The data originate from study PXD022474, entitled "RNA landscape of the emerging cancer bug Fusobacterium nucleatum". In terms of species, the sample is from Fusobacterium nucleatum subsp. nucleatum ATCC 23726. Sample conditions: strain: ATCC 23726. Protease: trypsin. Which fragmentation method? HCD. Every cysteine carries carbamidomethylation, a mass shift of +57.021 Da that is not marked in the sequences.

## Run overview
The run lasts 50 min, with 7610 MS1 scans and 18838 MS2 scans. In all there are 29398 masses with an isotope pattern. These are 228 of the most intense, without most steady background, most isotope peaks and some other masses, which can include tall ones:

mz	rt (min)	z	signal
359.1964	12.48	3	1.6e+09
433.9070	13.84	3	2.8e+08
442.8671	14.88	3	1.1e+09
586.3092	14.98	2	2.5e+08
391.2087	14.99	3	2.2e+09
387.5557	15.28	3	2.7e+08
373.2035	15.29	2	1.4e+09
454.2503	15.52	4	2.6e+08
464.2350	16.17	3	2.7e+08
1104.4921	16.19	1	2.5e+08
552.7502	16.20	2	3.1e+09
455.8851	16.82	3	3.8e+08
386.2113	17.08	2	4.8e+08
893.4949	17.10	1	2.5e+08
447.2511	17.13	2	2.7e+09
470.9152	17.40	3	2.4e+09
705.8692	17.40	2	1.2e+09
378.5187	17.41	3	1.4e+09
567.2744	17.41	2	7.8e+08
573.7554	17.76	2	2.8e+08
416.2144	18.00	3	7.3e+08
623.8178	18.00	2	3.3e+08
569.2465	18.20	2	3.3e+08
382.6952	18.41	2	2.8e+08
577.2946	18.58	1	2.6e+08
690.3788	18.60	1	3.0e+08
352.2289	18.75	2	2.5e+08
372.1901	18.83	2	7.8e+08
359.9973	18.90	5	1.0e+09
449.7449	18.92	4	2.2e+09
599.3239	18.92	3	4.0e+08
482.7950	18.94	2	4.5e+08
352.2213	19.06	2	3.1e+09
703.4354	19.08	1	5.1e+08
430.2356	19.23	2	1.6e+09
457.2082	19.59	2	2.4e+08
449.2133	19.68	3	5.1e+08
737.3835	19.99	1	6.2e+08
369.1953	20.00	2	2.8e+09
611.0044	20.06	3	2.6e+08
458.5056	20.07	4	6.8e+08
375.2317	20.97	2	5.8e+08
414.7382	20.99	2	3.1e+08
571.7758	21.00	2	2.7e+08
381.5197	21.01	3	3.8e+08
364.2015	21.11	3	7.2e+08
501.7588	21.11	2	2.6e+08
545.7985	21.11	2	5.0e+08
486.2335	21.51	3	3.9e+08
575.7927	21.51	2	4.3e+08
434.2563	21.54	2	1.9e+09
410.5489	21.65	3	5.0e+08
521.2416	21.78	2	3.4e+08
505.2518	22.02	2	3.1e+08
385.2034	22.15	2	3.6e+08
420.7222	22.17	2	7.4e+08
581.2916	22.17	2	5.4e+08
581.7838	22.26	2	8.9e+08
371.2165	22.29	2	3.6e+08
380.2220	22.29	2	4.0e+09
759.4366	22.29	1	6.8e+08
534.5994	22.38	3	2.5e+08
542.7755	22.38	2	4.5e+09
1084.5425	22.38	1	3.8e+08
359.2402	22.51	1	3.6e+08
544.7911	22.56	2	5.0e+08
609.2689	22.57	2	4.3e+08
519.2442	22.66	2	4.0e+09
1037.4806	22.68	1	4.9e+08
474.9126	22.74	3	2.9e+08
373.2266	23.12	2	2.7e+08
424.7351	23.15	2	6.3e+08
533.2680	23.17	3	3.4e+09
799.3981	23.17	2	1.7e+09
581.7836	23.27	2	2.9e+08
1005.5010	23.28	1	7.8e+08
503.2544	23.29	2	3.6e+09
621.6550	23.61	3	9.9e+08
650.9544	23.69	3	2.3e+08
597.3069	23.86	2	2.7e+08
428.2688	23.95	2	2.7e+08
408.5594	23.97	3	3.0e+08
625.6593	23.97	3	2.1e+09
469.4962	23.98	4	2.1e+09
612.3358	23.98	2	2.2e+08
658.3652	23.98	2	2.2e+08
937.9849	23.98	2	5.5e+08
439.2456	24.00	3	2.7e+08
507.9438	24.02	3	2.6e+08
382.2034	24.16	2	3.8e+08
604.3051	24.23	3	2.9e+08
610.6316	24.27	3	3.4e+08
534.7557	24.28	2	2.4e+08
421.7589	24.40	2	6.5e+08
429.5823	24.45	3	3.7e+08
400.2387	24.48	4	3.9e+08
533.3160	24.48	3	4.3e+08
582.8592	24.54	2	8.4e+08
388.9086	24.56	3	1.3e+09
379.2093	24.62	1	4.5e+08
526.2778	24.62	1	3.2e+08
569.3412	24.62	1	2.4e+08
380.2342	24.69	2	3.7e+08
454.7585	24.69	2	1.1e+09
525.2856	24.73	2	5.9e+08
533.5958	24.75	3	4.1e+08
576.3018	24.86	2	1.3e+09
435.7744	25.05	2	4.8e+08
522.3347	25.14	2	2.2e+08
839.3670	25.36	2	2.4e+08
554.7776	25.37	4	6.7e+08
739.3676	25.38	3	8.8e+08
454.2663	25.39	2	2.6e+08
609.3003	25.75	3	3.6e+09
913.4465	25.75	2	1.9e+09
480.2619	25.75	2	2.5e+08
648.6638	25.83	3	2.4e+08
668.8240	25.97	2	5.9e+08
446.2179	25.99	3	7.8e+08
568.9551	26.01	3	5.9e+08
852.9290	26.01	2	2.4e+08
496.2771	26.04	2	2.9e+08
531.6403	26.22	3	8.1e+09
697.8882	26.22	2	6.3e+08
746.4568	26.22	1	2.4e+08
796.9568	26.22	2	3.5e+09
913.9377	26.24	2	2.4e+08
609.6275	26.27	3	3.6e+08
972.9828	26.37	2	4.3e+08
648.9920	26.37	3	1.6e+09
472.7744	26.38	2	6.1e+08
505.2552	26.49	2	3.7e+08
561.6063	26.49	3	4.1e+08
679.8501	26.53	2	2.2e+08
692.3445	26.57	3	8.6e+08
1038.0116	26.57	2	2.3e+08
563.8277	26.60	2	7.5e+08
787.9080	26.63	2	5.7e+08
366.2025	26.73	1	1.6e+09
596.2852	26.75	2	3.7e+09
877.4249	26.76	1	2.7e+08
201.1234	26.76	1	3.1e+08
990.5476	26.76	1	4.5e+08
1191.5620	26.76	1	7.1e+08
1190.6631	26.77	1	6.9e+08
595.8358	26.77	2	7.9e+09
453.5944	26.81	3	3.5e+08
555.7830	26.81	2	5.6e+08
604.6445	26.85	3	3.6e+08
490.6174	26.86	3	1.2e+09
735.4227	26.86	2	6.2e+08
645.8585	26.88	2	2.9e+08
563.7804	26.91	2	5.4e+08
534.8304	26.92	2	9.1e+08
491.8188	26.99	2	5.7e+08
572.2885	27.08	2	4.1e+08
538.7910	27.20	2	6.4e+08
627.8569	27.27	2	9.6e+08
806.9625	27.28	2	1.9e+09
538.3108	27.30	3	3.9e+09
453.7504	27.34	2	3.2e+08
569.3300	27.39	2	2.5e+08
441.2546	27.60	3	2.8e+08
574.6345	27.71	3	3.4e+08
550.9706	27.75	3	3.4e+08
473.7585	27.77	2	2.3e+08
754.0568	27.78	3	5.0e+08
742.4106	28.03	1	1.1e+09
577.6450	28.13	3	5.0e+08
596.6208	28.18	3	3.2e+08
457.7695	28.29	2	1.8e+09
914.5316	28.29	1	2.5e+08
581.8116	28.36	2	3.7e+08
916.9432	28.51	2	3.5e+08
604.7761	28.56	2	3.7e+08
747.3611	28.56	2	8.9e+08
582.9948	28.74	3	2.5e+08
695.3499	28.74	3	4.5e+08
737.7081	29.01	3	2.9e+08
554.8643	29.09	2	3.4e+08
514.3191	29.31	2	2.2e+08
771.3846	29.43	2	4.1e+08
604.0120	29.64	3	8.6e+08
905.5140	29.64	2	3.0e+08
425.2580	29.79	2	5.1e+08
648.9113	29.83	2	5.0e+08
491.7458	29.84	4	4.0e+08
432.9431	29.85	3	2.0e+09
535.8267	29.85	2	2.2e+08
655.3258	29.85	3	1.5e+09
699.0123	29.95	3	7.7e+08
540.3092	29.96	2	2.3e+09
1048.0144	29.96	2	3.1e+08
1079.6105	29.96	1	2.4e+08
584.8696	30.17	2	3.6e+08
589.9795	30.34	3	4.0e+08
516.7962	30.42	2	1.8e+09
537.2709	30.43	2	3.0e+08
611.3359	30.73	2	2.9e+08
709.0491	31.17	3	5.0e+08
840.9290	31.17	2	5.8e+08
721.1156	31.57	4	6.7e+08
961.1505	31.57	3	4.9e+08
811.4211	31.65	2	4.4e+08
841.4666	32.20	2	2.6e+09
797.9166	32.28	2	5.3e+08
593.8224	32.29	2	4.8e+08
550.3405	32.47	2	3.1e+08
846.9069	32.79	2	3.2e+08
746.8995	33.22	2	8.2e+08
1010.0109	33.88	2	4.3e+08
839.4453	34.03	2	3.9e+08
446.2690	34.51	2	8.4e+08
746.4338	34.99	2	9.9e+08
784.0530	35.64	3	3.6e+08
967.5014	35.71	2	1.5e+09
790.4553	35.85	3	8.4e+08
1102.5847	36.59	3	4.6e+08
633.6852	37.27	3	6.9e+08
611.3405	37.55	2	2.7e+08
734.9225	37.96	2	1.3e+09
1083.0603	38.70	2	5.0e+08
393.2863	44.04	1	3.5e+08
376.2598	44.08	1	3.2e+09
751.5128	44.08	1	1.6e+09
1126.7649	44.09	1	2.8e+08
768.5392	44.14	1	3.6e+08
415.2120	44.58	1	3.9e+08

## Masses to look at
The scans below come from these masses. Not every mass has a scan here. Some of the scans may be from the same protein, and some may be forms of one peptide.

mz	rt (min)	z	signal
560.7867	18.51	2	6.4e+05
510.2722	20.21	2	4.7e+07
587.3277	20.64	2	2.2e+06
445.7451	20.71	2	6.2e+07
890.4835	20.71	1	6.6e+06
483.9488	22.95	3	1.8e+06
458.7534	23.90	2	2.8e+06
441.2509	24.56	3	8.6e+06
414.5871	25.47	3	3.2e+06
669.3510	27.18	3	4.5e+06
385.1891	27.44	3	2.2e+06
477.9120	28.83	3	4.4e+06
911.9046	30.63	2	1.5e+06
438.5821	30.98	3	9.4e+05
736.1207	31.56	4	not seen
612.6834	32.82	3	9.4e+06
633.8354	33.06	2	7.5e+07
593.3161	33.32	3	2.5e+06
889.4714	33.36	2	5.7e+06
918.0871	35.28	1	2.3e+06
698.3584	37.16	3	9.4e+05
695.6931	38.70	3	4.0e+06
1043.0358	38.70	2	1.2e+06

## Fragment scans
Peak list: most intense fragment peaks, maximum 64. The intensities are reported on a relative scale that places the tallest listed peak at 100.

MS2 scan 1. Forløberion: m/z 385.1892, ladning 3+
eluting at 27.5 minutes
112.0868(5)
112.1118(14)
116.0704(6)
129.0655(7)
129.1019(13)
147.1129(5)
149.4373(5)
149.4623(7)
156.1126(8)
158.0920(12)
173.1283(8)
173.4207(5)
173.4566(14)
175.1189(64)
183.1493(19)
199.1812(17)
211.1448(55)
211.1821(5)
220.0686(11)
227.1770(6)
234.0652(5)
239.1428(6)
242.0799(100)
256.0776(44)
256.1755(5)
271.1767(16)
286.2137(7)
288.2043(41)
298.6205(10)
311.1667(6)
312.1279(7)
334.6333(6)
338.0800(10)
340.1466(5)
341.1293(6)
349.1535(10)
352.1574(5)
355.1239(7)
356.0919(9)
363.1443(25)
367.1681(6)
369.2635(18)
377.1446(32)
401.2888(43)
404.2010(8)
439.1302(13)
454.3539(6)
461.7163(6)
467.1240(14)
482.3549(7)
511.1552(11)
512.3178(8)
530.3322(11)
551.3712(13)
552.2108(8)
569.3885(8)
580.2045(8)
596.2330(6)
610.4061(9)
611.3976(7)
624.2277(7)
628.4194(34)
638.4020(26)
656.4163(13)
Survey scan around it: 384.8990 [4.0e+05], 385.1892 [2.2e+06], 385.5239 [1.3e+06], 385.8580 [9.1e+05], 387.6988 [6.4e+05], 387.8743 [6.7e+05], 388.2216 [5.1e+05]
Best match: no peptide assigned

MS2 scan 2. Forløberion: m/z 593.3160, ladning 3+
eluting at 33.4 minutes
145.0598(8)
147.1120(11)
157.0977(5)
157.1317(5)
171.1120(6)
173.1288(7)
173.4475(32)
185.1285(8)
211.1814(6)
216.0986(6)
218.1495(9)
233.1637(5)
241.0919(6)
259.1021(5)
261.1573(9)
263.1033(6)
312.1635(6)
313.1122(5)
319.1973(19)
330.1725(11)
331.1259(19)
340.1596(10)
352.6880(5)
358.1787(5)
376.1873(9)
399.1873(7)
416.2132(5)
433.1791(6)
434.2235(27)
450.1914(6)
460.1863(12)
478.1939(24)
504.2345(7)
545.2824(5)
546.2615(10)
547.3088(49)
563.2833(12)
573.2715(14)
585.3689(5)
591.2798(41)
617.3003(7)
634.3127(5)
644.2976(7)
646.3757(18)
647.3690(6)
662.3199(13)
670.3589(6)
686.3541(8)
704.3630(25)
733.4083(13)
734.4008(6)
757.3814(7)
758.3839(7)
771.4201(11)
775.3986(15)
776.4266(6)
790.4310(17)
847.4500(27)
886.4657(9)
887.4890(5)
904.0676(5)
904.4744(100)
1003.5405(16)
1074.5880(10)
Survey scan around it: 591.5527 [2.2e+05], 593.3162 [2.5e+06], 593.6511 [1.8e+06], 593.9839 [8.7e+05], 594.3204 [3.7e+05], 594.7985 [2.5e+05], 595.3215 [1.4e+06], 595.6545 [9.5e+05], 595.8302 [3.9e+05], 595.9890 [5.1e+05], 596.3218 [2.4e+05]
Best match: SGADFIIAVGGGSVIDTAK
ID confidence: confident, 99%
Competing matches: none
Peaks accounted for: 147.1120 [y1]; 218.1495 [y2]; 319.1973 [y3]; 434.2235 [y4]; 547.3088 [y5]; 646.3757 [y6]; 733.4083 [y7]; 790.4310 [y8]; 847.4500 [y9]; 904.4744 [y10]; 1003.5405 [y11]; 1074.5880 [y12]; 145.0598 [b2]; 216.0986 [b3]; 331.1259 [b4]; 478.1939 [b5]; 591.2798 [b6]; 704.3630 [b7]; 775.3986 [b8]; 416.2132 [y4-H2O]; 886.4657 [y10-H2O]; 313.1122 [b4-H2O]; 460.1863 [b5-H2O]; 573.2715 [b6-H2O]; 686.3541 [b7-H2O]; 757.3814 [b8-H2O]; 563.2833 [a6]; 157.0977 [internal VG]; 157.1317 [internal IA-CO]; 171.1120 [internal AV]; 185.1285 [internal IA]; 233.1637 [internal FI-CO]; 259.1021 [internal GGGS]; 261.1573 [internal FI]; 263.1033 [internal DF]; 376.1873 [internal DFI]

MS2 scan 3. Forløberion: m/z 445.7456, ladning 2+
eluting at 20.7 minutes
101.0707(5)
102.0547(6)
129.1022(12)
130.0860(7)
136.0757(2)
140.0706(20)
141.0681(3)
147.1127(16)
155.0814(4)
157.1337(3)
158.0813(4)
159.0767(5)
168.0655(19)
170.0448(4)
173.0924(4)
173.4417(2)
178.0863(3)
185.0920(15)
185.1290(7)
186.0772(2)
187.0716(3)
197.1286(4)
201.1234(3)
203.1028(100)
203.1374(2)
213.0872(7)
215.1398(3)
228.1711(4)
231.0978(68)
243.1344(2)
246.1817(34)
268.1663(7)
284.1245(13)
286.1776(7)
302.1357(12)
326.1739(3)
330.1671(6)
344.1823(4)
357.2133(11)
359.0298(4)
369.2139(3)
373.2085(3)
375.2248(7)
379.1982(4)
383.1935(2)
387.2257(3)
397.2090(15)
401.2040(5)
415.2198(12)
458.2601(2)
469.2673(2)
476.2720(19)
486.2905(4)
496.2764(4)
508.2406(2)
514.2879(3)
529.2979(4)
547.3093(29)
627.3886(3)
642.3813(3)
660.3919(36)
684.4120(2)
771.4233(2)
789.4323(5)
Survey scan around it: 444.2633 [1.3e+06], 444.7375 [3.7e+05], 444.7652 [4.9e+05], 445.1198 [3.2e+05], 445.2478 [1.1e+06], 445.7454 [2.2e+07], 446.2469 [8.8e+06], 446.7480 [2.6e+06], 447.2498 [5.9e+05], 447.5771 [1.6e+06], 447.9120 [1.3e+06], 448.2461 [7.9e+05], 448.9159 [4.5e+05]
Best match: TELATEVK
ID confidence: confident, 99%
Competing matches: none
Peaks accounted for: 147.1127 [y1]; 246.1817 [y2]; 375.2248 [y3]; 476.2720 [y4]; 547.3093 [y5]; 660.3919 [y6]; 789.4323 [y7]; 231.0978 [b2]; 344.1823 [b3]; 415.2198 [b4]; 129.1022 [y1-H2O]; 130.0860 [y1-NH3]; 228.1711 [y2-H2O]; 357.2133 [y3-H2O]; 458.2601 [y4-H2O]; 529.2979 [y5-H2O]; 642.3813 [y6-H2O]; 771.4233 [y7-H2O]; 213.0872 [b2-H2O]; 326.1739 [b3-H2O]; 397.2090 [b4-H2O]; 203.1028 [a2]; 387.2257 [a4]; 155.0814 [internal AT-H2O]; 157.1337 [internal LA-CO]; 173.0924 [internal AT]; 185.1290 [internal LA]; 215.1398 [internal EL-CO]; 243.1344 [internal EL]; 268.1663 [internal LAT-H2O]; 284.1245 [internal ATE-H2O]; 286.1776 [internal LAT]; 302.1357 [internal ATE]; 330.1671 [internal TEV]; 401.2040 [internal ATEV]; 102.0547 [imm(E)]

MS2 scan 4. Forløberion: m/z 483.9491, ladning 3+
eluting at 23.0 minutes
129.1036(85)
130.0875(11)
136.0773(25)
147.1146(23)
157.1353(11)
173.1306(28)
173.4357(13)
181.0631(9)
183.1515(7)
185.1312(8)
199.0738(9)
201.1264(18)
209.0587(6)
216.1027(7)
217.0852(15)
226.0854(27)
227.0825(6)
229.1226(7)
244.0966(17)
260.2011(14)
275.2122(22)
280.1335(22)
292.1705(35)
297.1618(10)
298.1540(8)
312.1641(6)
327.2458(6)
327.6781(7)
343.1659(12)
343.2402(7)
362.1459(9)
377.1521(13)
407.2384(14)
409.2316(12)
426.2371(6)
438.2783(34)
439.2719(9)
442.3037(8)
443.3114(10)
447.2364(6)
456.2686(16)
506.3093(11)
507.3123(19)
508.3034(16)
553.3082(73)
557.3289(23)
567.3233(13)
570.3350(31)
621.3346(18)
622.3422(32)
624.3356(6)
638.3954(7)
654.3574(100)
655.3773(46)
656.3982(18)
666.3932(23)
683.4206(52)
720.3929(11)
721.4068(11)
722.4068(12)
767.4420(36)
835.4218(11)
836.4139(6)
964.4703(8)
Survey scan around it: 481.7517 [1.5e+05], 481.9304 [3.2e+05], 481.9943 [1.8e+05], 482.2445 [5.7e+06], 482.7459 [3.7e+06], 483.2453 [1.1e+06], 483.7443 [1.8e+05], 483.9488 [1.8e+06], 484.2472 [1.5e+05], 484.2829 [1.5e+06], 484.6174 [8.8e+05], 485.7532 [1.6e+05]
Best match: KVVENIISEYKK
ID confidence: confident, 99%
Competing matches: none
Peaks accounted for: 147.1146 [y1]; 275.2122 [y2]; 438.2783 [y3]; 567.3233 [y4]; 654.3574 [y5]; 327.6781 [y5++]; 767.4420 [y6]; 327.2458 [b3]; 570.3350 [b5]; 683.4206 [b6]; 129.1036 [y1-H2O]; 130.0875 [y1-NH3]; 553.3082 [b5-NH3]; 666.3932 [b6-NH3]; 343.1659 [internal VEN]; 136.0773 [imm(Y)]

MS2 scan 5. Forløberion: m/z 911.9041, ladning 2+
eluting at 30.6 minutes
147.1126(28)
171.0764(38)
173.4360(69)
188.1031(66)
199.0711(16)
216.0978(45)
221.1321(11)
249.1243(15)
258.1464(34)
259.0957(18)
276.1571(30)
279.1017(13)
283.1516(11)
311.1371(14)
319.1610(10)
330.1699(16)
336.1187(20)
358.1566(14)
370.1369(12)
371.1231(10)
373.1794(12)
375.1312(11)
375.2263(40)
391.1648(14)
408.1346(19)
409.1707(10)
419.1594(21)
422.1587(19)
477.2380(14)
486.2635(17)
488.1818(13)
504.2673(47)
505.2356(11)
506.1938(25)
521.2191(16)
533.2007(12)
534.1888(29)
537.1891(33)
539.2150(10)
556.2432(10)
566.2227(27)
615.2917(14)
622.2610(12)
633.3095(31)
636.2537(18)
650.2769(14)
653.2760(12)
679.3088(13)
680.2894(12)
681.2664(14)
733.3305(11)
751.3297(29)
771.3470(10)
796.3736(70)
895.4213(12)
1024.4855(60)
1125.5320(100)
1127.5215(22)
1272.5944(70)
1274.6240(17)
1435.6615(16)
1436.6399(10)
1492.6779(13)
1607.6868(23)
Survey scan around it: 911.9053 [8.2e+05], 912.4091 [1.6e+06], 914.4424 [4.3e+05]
Best match: NTDGYFTIDYEEVEK
ID confidence: confident, 99%
Competing matches: none
Peaks accounted for: 147.1126 [y1]; 276.1571 [y2]; 375.2263 [y3]; 504.2673 [y4]; 633.3095 [y5]; 796.3736 [y6]; 1024.4855 [y8]; 1125.5320 [y9]; 1272.5944 [y10]; 1435.6615 [y11]; 1492.6779 [y12]; 216.0978 [b2]; 258.1464 [y2-H2O]; 615.2917 [y5-H2O]; 199.0711 [b2-NH3]; 370.1369 [b4-H2O]; 371.1231 [b4-NH3]; 533.2007 [b5-H2O]; 534.1888 [b5-NH3]; 188.1031 [a2]; 249.1243 [internal FT]; 311.1371 [internal YF]; 336.1187 [internal DGY]; 422.1587 [internal YEE]; 477.2380 [internal FTID]

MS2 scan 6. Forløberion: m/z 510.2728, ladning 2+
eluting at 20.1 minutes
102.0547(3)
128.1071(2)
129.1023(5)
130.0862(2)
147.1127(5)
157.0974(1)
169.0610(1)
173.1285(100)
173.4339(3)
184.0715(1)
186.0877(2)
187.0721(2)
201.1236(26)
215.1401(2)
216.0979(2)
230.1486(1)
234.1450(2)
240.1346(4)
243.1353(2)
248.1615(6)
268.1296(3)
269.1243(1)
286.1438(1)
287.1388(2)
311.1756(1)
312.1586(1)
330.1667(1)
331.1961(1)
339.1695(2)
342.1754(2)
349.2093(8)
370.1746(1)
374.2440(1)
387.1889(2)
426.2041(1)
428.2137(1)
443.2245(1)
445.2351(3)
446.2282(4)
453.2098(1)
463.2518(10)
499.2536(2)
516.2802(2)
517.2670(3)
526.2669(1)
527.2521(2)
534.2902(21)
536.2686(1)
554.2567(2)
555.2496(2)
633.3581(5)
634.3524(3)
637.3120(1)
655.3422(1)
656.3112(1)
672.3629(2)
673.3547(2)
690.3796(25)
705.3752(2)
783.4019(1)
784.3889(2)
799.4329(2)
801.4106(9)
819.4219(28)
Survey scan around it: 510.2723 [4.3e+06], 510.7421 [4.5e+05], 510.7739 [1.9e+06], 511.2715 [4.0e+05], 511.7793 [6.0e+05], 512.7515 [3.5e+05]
Best match: SLEGVANTTK
ID confidence: confident, 99%
Competing matches: none
Peaks accounted for: 147.1127 [y1]; 248.1615 [y2]; 349.2093 [y3]; 463.2518 [y4]; 534.2902 [y5]; 633.3581 [y6]; 690.3796 [y7]; 819.4219 [y8]; 201.1236 [b2]; 330.1667 [b3]; 387.1889 [b4]; 129.1023 [y1-H2O]; 130.0862 [y1-NH3]; 230.1486 [y2-H2O]; 331.1961 [y3-H2O]; 446.2282 [y4-NH3]; 516.2802 [y5-H2O]; 517.2670 [y5-NH3]; 672.3629 [y7-H2O]; 673.3547 [y7-NH3]; 801.4106 [y8-H2O]; 312.1586 [b3-H2O]; 173.1285 [a2]; 157.0974 [internal GV]; 169.0610 [internal EG-H2O]; 186.0877 [internal AN]; 187.0721 [internal EG]; 215.1401 [internal LE-CO]; 216.0979 [internal NT]; 243.1353 [internal LE]; 342.1754 [internal GVAN]; 102.0547 [imm(E)]

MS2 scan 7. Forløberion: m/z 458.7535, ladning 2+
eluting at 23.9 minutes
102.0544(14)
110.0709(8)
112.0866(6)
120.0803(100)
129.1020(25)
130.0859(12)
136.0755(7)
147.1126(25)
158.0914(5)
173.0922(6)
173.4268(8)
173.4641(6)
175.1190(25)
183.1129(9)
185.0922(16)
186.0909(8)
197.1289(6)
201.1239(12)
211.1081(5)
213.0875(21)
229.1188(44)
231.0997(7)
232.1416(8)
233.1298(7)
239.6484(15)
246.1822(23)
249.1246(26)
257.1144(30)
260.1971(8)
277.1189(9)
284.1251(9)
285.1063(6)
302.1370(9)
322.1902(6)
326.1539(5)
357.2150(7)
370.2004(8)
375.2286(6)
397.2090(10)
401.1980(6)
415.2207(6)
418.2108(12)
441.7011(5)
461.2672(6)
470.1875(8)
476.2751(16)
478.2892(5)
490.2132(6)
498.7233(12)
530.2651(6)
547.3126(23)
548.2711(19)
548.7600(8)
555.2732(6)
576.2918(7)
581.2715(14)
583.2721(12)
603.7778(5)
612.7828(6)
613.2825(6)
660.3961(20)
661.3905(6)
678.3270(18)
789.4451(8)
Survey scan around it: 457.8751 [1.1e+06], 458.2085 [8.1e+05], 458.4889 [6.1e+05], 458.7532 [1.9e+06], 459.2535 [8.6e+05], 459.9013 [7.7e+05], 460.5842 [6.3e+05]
Relative to scan 3, this peptide measures about 26.02 Da heavier. Recurring here: that scan's y1, y2, y3, y4, y5, y6 and y7. Moved by the same mass: that scan's b2 to 257.1144, b3 to 370.2004.
Best match: (+26)-TELATEVK
ID confidence: probable, 85%
Competing matches: none
Peaks accounted for: 147.1126 [y1]; 246.1822 [y2]; 375.2286 [y3]; 476.2751 [y4]; 547.3126 [y5]; 660.3961 [y6]; 789.4451 [y7]; 257.1144 [b2]; 370.2004 [b3]; 129.1020 [y1-H2O]; 130.0859 [y1-NH3]; 357.2150 [y3-H2O]; 322.1902 [y6-NH3++]; 229.1188 [a2]; 284.1251 [internal ATE-H2O]; 302.1370 [internal ATE]; 415.2207 [internal ELAT]; 102.0544 [imm(E)]

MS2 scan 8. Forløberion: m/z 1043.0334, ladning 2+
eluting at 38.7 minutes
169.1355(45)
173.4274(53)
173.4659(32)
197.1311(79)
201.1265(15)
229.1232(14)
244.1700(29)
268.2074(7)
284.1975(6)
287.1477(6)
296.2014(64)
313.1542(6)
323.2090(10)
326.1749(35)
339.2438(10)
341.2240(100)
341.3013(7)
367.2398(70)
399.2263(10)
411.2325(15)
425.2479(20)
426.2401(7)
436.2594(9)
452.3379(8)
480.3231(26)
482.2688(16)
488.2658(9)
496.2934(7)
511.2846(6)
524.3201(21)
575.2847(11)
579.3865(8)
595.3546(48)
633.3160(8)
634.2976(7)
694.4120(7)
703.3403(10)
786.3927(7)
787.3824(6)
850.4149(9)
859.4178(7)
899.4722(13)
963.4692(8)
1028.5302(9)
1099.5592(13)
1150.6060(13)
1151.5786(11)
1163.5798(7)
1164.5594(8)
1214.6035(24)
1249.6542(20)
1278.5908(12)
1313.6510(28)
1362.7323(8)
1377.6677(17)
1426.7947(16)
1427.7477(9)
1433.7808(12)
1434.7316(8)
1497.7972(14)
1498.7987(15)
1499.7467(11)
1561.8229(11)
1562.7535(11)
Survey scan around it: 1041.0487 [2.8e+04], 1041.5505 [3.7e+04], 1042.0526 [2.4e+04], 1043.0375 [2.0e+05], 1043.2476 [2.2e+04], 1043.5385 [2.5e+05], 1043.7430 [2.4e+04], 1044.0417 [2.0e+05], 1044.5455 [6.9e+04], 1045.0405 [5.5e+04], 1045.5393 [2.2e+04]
Best match: DIPVVAIVDAELM(ox)QSM(ox)PPK
ID confidence: confident, 99%
Competing matches: none
Peaks accounted for: 244.1700 [y2]; 341.2240 [y3]; 488.2658 [y4]; 575.2847 [y5]; 703.3403 [y6]; 963.4692 [y8]; 1163.5798 [y10]; 1278.5908 [y11]; 1377.6677 [y12]; 229.1232 [b2]; 326.1749 [b3]; 425.2479 [b4]; 524.3201 [b5]; 595.3546 [b6]; 786.3927 [y7-CH4SO]; 1028.5302 [y9-CH4SO]; 1099.5592 [y10-CH4SO]; 201.1265 [a2]; 296.2014 [internal PVV]; 367.2398 [internal PVVA]; 480.3231 [internal PVVAI]

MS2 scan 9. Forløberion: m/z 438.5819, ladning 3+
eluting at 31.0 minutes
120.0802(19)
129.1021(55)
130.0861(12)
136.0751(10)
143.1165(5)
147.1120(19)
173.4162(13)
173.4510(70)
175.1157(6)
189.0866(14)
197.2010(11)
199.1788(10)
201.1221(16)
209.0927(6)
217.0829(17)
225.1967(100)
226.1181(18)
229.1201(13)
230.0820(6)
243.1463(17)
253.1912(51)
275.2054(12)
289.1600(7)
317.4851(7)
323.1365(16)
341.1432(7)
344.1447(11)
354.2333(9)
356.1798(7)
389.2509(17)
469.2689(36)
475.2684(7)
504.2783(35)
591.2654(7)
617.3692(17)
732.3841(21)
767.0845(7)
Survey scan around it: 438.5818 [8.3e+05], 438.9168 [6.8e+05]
Best match: no peptide assigned

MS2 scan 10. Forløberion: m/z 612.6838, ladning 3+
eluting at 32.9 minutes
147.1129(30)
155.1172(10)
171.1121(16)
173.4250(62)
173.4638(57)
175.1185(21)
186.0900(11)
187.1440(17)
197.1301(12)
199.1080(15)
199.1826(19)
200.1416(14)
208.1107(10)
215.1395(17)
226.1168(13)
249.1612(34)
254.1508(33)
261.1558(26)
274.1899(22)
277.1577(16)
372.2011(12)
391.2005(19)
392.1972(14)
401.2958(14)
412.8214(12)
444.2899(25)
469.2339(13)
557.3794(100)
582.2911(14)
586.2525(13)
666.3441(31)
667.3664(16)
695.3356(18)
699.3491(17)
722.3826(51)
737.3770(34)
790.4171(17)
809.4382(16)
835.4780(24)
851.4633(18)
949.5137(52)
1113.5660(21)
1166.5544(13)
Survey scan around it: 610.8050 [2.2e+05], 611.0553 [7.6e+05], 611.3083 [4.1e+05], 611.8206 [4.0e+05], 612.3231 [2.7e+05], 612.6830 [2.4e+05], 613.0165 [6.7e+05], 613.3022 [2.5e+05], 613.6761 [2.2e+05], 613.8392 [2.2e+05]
Best match: none found

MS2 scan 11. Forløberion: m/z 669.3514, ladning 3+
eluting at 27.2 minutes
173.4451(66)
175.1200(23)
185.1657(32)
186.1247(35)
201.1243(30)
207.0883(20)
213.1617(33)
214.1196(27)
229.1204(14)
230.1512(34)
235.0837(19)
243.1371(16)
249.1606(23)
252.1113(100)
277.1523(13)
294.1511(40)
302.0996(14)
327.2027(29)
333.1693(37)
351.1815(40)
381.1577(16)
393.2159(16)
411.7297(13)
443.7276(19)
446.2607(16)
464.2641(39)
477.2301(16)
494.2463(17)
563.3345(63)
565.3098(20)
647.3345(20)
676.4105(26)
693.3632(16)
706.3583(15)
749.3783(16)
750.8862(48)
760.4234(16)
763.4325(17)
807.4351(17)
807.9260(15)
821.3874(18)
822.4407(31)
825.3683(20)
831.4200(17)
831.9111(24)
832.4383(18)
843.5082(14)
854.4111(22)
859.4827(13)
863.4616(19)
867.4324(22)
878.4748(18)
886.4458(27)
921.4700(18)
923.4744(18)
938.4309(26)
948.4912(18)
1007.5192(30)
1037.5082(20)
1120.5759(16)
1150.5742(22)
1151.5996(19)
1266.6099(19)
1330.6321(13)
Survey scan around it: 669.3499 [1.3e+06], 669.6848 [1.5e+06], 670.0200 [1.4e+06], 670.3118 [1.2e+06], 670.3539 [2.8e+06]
Best match: HNVLVISDEIHQDIVM(ox)K
ID confidence: confident, 99%
Competing matches: none
Peaks accounted for: 294.1511 [y2]; 393.2159 [y3]; 749.3783 [y6]; 886.4458 [y7]; 443.7276 [y7++]; 1330.6321 [y11]; 252.1113 [b2]; 351.1815 [b3]; 464.2641 [b4]; 563.3345 [b5]; 676.4105 [b6]; 763.4325 [b7]; 878.4748 [b8]; 1007.5192 [b9]; 693.3632 [b12++]; 750.8862 [b13++]; 230.1512 [y2-CH4SO]; 411.7297 [y7-CH4SO++]; 235.0837 [b2-NH3]; 333.1693 [b3-H2O]; 921.4700 [b16-H2O++]; 327.2027 [internal NVL]

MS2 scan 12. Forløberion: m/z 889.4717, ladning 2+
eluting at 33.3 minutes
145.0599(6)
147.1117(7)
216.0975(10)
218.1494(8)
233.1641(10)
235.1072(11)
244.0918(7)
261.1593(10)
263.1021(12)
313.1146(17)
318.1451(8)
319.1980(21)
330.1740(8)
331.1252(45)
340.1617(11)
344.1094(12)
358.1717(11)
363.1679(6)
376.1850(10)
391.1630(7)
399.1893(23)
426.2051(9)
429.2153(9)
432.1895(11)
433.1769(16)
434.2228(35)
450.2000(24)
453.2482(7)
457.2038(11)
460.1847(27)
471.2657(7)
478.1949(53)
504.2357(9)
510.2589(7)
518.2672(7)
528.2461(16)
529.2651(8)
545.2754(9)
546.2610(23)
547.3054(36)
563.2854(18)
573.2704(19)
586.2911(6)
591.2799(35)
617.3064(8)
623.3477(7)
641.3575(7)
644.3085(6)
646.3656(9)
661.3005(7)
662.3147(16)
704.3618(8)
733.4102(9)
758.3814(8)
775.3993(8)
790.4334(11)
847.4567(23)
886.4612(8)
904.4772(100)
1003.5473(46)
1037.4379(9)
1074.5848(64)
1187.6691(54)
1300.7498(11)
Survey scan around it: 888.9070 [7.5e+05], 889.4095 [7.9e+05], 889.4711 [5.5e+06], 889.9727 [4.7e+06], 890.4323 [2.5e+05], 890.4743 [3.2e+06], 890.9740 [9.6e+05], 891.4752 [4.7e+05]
Same neutral mass as scan 2, in a different charge state and at about the same time. Recurring here: that scan's y5, y6, y7, y8, y9, y10, y11 and y12.
Best match: SGADFIIAVGGGSVIDTAK
ID confidence: confident, 99%
Competing matches: none
Peaks accounted for: 147.1117 [y1]; 218.1494 [y2]; 319.1980 [y3]; 434.2228 [y4]; 547.3054 [y5]; 646.3656 [y6]; 733.4102 [y7]; 790.4334 [y8]; 847.4567 [y9]; 904.4772 [y10]; 1003.5473 [y11]; 1074.5848 [y12]; 1187.6691 [y13]; 1300.7498 [y14]; 145.0599 [b2]; 216.0975 [b3]; 331.1252 [b4]; 478.1949 [b5]; 591.2799 [b6]; 704.3618 [b7]; 775.3993 [b8]; 886.4612 [y10-H2O]; 313.1146 [b4-H2O]; 460.1847 [b5-H2O]; 573.2704 [b6-H2O]; 450.2000 [a5]; 563.2854 [a6]; 233.1641 [internal FI-CO]; 235.1072 [internal DF-CO]; 244.0918 [internal GAD]; 261.1593 [internal FI]; 263.1021 [internal DF]; 376.1850 [internal DFI]; 391.1630 [internal GADF]

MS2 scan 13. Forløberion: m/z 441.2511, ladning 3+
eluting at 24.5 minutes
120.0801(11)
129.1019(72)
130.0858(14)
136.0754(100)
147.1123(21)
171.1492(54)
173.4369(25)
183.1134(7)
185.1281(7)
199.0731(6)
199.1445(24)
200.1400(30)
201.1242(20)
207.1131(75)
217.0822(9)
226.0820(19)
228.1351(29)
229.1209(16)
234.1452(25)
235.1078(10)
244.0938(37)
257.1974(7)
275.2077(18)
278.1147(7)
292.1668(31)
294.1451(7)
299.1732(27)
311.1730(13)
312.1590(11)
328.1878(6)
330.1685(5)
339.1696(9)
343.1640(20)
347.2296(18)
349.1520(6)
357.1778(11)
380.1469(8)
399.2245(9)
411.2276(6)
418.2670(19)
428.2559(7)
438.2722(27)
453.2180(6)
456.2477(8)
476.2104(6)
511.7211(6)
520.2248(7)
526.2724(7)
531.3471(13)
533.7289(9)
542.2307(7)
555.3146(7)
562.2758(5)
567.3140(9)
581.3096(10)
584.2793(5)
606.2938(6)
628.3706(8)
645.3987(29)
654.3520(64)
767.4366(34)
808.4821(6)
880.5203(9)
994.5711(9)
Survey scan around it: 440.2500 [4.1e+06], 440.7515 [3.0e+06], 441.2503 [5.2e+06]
Relative to scan 4, this peptide measures about 128.09 Da lighter. The peaks in common include scan 4's y1, y2, y3, y4, y5 and y6. Moved by the same mass: scan 4's b6 to 555.3146 (b5 here).
Best match: VVENIISEYKK
ID confidence: confident, 99%
Competing matches: none
Peaks accounted for: 147.1123 [y1]; 275.2077 [y2]; 438.2722 [y3]; 567.3140 [y4]; 654.3520 [y5]; 767.4366 [y6]; 880.5203 [y7]; 994.5711 [y8]; 199.1445 [b2]; 328.1878 [b3]; 555.3146 [b5]; 129.1019 [y1-H2O]; 130.0858 [y1-NH3]; 257.1974 [y2-H2O]; 171.1492 [a2]; 312.1590 [internal ISE-H2O]; 330.1685 [internal ISE]; 339.1696 [internal ENI-H2O]; 343.1640 [internal VEN]; 357.1778 [internal ENI]; 380.1469 [internal SEY]; 456.2477 [internal VENI]; 136.0754 [imm(Y)]
Another precursor seems to contribute: AYNLALSK/2 at m/z 440.25, with 234.1452 [y2]; 235.1078 [b2]; 347.2296 [y3]; 349.1520 [b3]; 418.2670 [y4]; 645.3987 [y6]

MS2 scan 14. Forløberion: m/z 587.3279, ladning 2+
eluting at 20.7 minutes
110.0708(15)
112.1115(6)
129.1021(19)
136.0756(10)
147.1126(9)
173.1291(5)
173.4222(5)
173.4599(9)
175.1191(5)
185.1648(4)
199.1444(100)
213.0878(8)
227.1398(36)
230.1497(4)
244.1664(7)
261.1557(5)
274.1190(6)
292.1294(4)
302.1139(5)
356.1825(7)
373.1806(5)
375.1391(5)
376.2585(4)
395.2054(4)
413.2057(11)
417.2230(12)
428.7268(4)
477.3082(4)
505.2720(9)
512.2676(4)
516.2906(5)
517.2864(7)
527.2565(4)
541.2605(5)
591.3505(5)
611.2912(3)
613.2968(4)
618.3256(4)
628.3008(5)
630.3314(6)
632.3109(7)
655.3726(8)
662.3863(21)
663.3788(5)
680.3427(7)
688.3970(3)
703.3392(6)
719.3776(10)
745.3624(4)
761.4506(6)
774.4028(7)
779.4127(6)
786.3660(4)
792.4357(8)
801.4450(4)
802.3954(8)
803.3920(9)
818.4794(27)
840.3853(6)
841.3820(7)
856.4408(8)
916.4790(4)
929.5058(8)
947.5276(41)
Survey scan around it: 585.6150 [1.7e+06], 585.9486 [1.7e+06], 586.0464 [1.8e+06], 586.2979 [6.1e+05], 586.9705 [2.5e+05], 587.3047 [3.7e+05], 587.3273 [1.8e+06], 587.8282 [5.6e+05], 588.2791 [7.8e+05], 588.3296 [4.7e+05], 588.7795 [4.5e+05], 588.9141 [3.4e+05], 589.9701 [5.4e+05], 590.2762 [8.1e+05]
Best match: (+26)-SLEGVANTTKK
ID confidence: likely, 65%
Competing matches: none
Peaks accounted for: 147.1126 [y1]; 376.2585 [y3]; 477.3082 [y4]; 591.3505 [y5]; 662.3863 [y6]; 761.4506 [y7]; 818.4794 [y8]; 947.5276 [y9]; 227.1398 [b2]; 356.1825 [b3]; 413.2057 [b4]; 512.2676 [b5]; 129.1021 [y1-H2O]; 801.4450 [y8-NH3]; 929.5058 [y9-H2O]; 505.2720 [b10-H2O++]; 199.1444 [a2]; 230.1497 [internal TK]

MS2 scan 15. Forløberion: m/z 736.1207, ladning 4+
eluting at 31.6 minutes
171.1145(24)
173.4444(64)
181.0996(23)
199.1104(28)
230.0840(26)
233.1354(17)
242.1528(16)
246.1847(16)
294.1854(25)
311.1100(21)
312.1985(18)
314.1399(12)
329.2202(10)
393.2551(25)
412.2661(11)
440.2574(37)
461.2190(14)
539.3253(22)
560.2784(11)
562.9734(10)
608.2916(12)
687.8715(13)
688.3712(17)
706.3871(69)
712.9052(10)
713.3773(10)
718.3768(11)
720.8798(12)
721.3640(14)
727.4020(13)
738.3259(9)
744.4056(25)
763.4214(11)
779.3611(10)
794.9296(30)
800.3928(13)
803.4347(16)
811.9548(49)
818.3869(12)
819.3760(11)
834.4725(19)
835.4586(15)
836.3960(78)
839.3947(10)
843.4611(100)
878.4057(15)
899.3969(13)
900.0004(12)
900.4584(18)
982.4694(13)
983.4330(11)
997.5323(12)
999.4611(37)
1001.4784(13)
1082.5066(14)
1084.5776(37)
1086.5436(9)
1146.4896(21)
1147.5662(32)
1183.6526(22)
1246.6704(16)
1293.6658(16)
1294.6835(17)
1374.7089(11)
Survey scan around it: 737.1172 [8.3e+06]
Best match: unknown

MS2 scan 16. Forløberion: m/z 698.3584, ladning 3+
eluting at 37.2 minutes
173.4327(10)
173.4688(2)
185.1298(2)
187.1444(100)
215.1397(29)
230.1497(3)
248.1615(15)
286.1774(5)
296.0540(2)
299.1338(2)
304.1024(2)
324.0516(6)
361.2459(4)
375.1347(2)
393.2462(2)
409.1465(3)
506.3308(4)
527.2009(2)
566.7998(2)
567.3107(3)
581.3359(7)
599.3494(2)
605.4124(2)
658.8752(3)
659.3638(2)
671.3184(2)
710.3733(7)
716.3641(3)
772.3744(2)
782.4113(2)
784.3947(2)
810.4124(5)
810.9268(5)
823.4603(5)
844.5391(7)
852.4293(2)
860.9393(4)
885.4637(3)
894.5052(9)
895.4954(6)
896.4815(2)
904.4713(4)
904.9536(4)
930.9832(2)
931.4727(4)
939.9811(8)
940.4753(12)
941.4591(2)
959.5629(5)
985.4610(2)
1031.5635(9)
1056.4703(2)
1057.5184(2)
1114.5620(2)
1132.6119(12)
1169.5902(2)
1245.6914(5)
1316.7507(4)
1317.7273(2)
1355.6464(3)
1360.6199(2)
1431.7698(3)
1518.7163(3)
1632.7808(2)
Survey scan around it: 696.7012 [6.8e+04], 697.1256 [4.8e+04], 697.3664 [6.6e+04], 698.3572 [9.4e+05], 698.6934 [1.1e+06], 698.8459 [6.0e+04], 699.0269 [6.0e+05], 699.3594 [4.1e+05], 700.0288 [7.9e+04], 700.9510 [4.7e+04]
Best match: TIASTGMDALTHAIEGYITK
ID confidence: confident, 99%
Competing matches: none
Peaks accounted for: 248.1615 [y2]; 361.2459 [y3]; 581.3359 [y5]; 710.3733 [y6]; 823.4603 [y7]; 894.5052 [y8]; 1031.5635 [y9]; 1132.6119 [y10]; 566.7998 [y10++]; 1245.6914 [y11]; 1316.7507 [y12]; 658.8752 [y12++]; 1431.7698 [y13]; 716.3641 [y13++]; 810.4124 [y15++]; 860.9393 [y16++]; 904.4713 [y17++]; 939.9811 [y18++]; 215.1397 [b2]; 286.1774 [b3]; 230.1497 [y2-H2O]; 852.4293 [y16-NH3++]; 930.9832 [y18-H2O++]; 931.4727 [y18-NH3++]; 187.1444 [a2]; 185.1298 [internal IA]; 375.1347 [internal GMDA]; 940.4753 [y18++ iso1]

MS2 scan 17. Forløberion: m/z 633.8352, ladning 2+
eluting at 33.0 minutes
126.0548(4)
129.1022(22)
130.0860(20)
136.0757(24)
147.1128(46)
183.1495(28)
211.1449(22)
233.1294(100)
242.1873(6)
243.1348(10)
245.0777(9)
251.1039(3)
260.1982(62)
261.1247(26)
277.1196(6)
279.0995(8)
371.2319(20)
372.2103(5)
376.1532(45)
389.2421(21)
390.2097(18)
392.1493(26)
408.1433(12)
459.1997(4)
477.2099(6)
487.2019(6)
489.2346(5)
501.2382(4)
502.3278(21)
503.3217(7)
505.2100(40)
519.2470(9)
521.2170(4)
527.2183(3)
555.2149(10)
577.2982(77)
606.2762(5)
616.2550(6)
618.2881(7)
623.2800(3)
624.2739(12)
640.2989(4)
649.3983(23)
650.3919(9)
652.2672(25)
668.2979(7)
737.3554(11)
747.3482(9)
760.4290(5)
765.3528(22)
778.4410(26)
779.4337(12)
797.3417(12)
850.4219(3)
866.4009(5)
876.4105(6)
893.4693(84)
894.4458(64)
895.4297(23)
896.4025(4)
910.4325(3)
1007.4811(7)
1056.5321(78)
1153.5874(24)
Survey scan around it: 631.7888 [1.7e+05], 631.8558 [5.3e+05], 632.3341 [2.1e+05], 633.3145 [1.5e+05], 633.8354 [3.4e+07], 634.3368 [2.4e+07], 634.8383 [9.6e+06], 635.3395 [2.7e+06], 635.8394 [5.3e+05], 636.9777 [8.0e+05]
Best match: IPYDEFLEIK
ID confidence: confident, 99%
Competing matches: none
Peaks accounted for: 147.1128 [y1]; 260.1982 [y2]; 389.2421 [y3]; 502.3278 [y4]; 649.3983 [y5]; 778.4410 [y6]; 893.4693 [y7]; 1056.5321 [y8]; 1153.5874 [y9]; 577.2982 [y9++]; 211.1449 [b2]; 489.2346 [b4]; 618.2881 [b5]; 765.3528 [b6]; 1007.4811 [b8]; 129.1022 [y1-H2O]; 130.0860 [y1-NH3]; 242.1873 [y2-H2O]; 371.2319 [y3-H2O]; 760.4290 [y6-H2O]; 747.3482 [b6-H2O]; 183.1495 [a2]; 737.3554 [a6]; 233.1294 [internal PY-CO]; 243.1348 [internal LE]; 245.0777 [internal DE]; 251.1039 [internal YD-CO]; 261.1247 [internal PY]; 277.1196 [internal EF]; 279.0995 [internal YD]; 376.1532 [internal PYD]; 392.1493 [internal DEF]; 408.1433 [internal YDE]; 519.2470 [internal EFLE]; 555.2149 [internal YDEF]; 652.2672 [internal PYDEF]; 136.0757 [imm(Y)]

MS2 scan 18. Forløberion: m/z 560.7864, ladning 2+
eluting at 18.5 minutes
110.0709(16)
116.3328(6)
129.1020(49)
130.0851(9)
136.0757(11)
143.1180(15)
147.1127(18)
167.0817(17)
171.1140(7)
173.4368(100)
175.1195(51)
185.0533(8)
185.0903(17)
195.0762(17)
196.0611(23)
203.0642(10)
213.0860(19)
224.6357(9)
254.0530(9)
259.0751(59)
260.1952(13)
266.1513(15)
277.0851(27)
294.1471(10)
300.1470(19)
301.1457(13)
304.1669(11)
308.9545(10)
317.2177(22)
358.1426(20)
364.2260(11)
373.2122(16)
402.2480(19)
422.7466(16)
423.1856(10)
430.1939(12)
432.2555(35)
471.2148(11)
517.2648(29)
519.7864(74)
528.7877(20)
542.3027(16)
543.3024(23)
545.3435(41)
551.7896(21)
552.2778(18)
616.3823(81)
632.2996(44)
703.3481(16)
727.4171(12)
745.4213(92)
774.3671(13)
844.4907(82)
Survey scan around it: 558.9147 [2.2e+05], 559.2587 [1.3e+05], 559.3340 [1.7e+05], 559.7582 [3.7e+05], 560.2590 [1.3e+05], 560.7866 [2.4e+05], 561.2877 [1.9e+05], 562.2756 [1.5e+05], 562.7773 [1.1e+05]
Best match: EM(ox)VEALKER
ID confidence: confident, 99%
Competing matches: none
Peaks accounted for: 175.1195 [y1]; 304.1669 [y2]; 432.2555 [y3]; 545.3435 [y4]; 616.3823 [y5]; 745.4213 [y6]; 373.2122 [y6++]; 844.4907 [y7]; 422.7466 [y7++]; 277.0851 [b2]; 727.4171 [y6-H2O]; 213.0860 [b2-CH4SO]; 259.0751 [b2-H2O]; 358.1426 [b3-H2O]; 528.7877 [p-CH4SO++]; 551.7896 [p-H2O++]; 552.2778 [p-NH3++]

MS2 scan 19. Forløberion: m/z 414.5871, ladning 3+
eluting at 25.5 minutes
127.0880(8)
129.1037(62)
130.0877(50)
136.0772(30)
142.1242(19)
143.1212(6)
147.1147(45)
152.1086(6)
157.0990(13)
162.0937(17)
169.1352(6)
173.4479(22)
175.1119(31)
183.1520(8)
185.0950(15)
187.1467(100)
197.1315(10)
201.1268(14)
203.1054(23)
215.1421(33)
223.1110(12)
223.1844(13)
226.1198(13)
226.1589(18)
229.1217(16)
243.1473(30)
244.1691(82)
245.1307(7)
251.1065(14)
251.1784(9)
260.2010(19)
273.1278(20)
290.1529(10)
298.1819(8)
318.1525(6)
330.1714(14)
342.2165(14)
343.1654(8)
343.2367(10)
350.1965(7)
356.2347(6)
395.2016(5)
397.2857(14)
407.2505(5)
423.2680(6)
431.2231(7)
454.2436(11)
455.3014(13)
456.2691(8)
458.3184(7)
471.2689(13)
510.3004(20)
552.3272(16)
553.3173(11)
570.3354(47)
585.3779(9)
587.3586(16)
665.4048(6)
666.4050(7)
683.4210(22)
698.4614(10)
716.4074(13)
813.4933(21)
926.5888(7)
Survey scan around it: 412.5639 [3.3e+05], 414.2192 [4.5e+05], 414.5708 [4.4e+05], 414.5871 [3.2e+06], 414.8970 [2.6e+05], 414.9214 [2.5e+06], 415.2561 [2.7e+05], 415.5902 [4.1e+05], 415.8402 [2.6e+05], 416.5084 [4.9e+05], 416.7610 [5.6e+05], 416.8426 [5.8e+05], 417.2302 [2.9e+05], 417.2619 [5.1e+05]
Best match: ITTLDLNKVPK
ID confidence: confident, 99%
Competing matches: none
Peaks accounted for: 147.1147 [y1]; 244.1691 [y2]; 343.2367 [y3]; 585.3779 [y5]; 698.4614 [y6]; 813.4933 [y7]; 407.2505 [y7++]; 926.5888 [y8]; 215.1421 [b2]; 129.1037 [y1-H2O]; 130.0877 [y1-NH3]; 226.1589 [y2-H2O]; 197.1315 [b2-H2O]; 298.1819 [b3-H2O]; 187.1467 [a2]; 330.1714 [internal TLD]; 342.2165 [internal NKV]; 343.1654 [internal DLN]; 356.2347 [internal LNK]; 455.3014 [internal LNKV]

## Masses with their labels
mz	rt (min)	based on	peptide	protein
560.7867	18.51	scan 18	EM(ox)VEALKER	hly
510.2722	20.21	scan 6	SLEGVANTTK	Alcohol dehydrogenase, iron-dependent (D5RB58)
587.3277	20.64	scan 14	(+26)-SLEGVANTTKK (uncertain)	Alcohol dehydrogenase, iron-dependent (D5RB58), if the peptide is right
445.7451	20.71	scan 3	TELATEVK	Alcohol dehydrogenase, iron-dependent (D5RB58)
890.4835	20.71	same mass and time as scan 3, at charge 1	TELATEVK	Alcohol dehydrogenase, iron-dependent (D5RB58)
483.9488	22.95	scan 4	KVVENIISEYKK	hly
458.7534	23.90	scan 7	(+26)-TELATEVK	Alcohol dehydrogenase, iron-dependent (D5RB58)
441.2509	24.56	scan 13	VVENIISEYKK	hly
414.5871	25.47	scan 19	ITTLDLNKVPK	asnS
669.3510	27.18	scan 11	HNVLVISDEIHQDIVM(ox)K	hly
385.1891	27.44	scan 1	unlabelled	-
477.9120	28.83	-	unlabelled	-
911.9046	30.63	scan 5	NTDGYFTIDYEEVEK	hly (or a close relative)
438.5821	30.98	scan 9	unlabelled	-
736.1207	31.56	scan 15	unlabelled	-
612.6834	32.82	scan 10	unlabelled	-
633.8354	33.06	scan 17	IPYDEFLEIK	Alcohol dehydrogenase, iron-dependent (D5RB58)
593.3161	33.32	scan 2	SGADFIIAVGGGSVIDTAK	Alcohol dehydrogenase, iron-dependent (D5RB58)
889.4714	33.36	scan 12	SGADFIIAVGGGSVIDTAK	Alcohol dehydrogenase, iron-dependent (D5RB58)
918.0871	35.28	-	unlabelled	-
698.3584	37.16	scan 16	TIASTGMDALTHAIEGYITK	Alcohol dehydrogenase, iron-dependent (D5RB58)
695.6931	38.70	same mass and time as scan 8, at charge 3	DIPVVAIVDAELM(ox)QSM(ox)PPK	Alcohol dehydrogenase, iron-dependent (D5RB58)
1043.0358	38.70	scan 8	DIPVVAIVDAELM(ox)QSM(ox)PPK	Alcohol dehydrogenase, iron-dependent (D5RB58)

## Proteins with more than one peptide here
- Scans 2, 3, 6, 7, 8, 12, 16 and 17: 6 peptides of Alcohol dehydrogenase, iron-dependent (HMPREF0397_0443, D5RB58). These scans cover residues 18-25, 58-67, 85-103, 119-128 and 168-206 of its 234 residues. Scan 14 may belong here too.
- Scans 4, 5, 11, 13 and 18: 5 peptides of cysteine-S-conjugate beta-lyase (hly, D5RAN2). These scans cover residues 49-57, 145-159, 197-213 and 382-393 of its 398 residues. 1 of the peptides could also come from a close relative.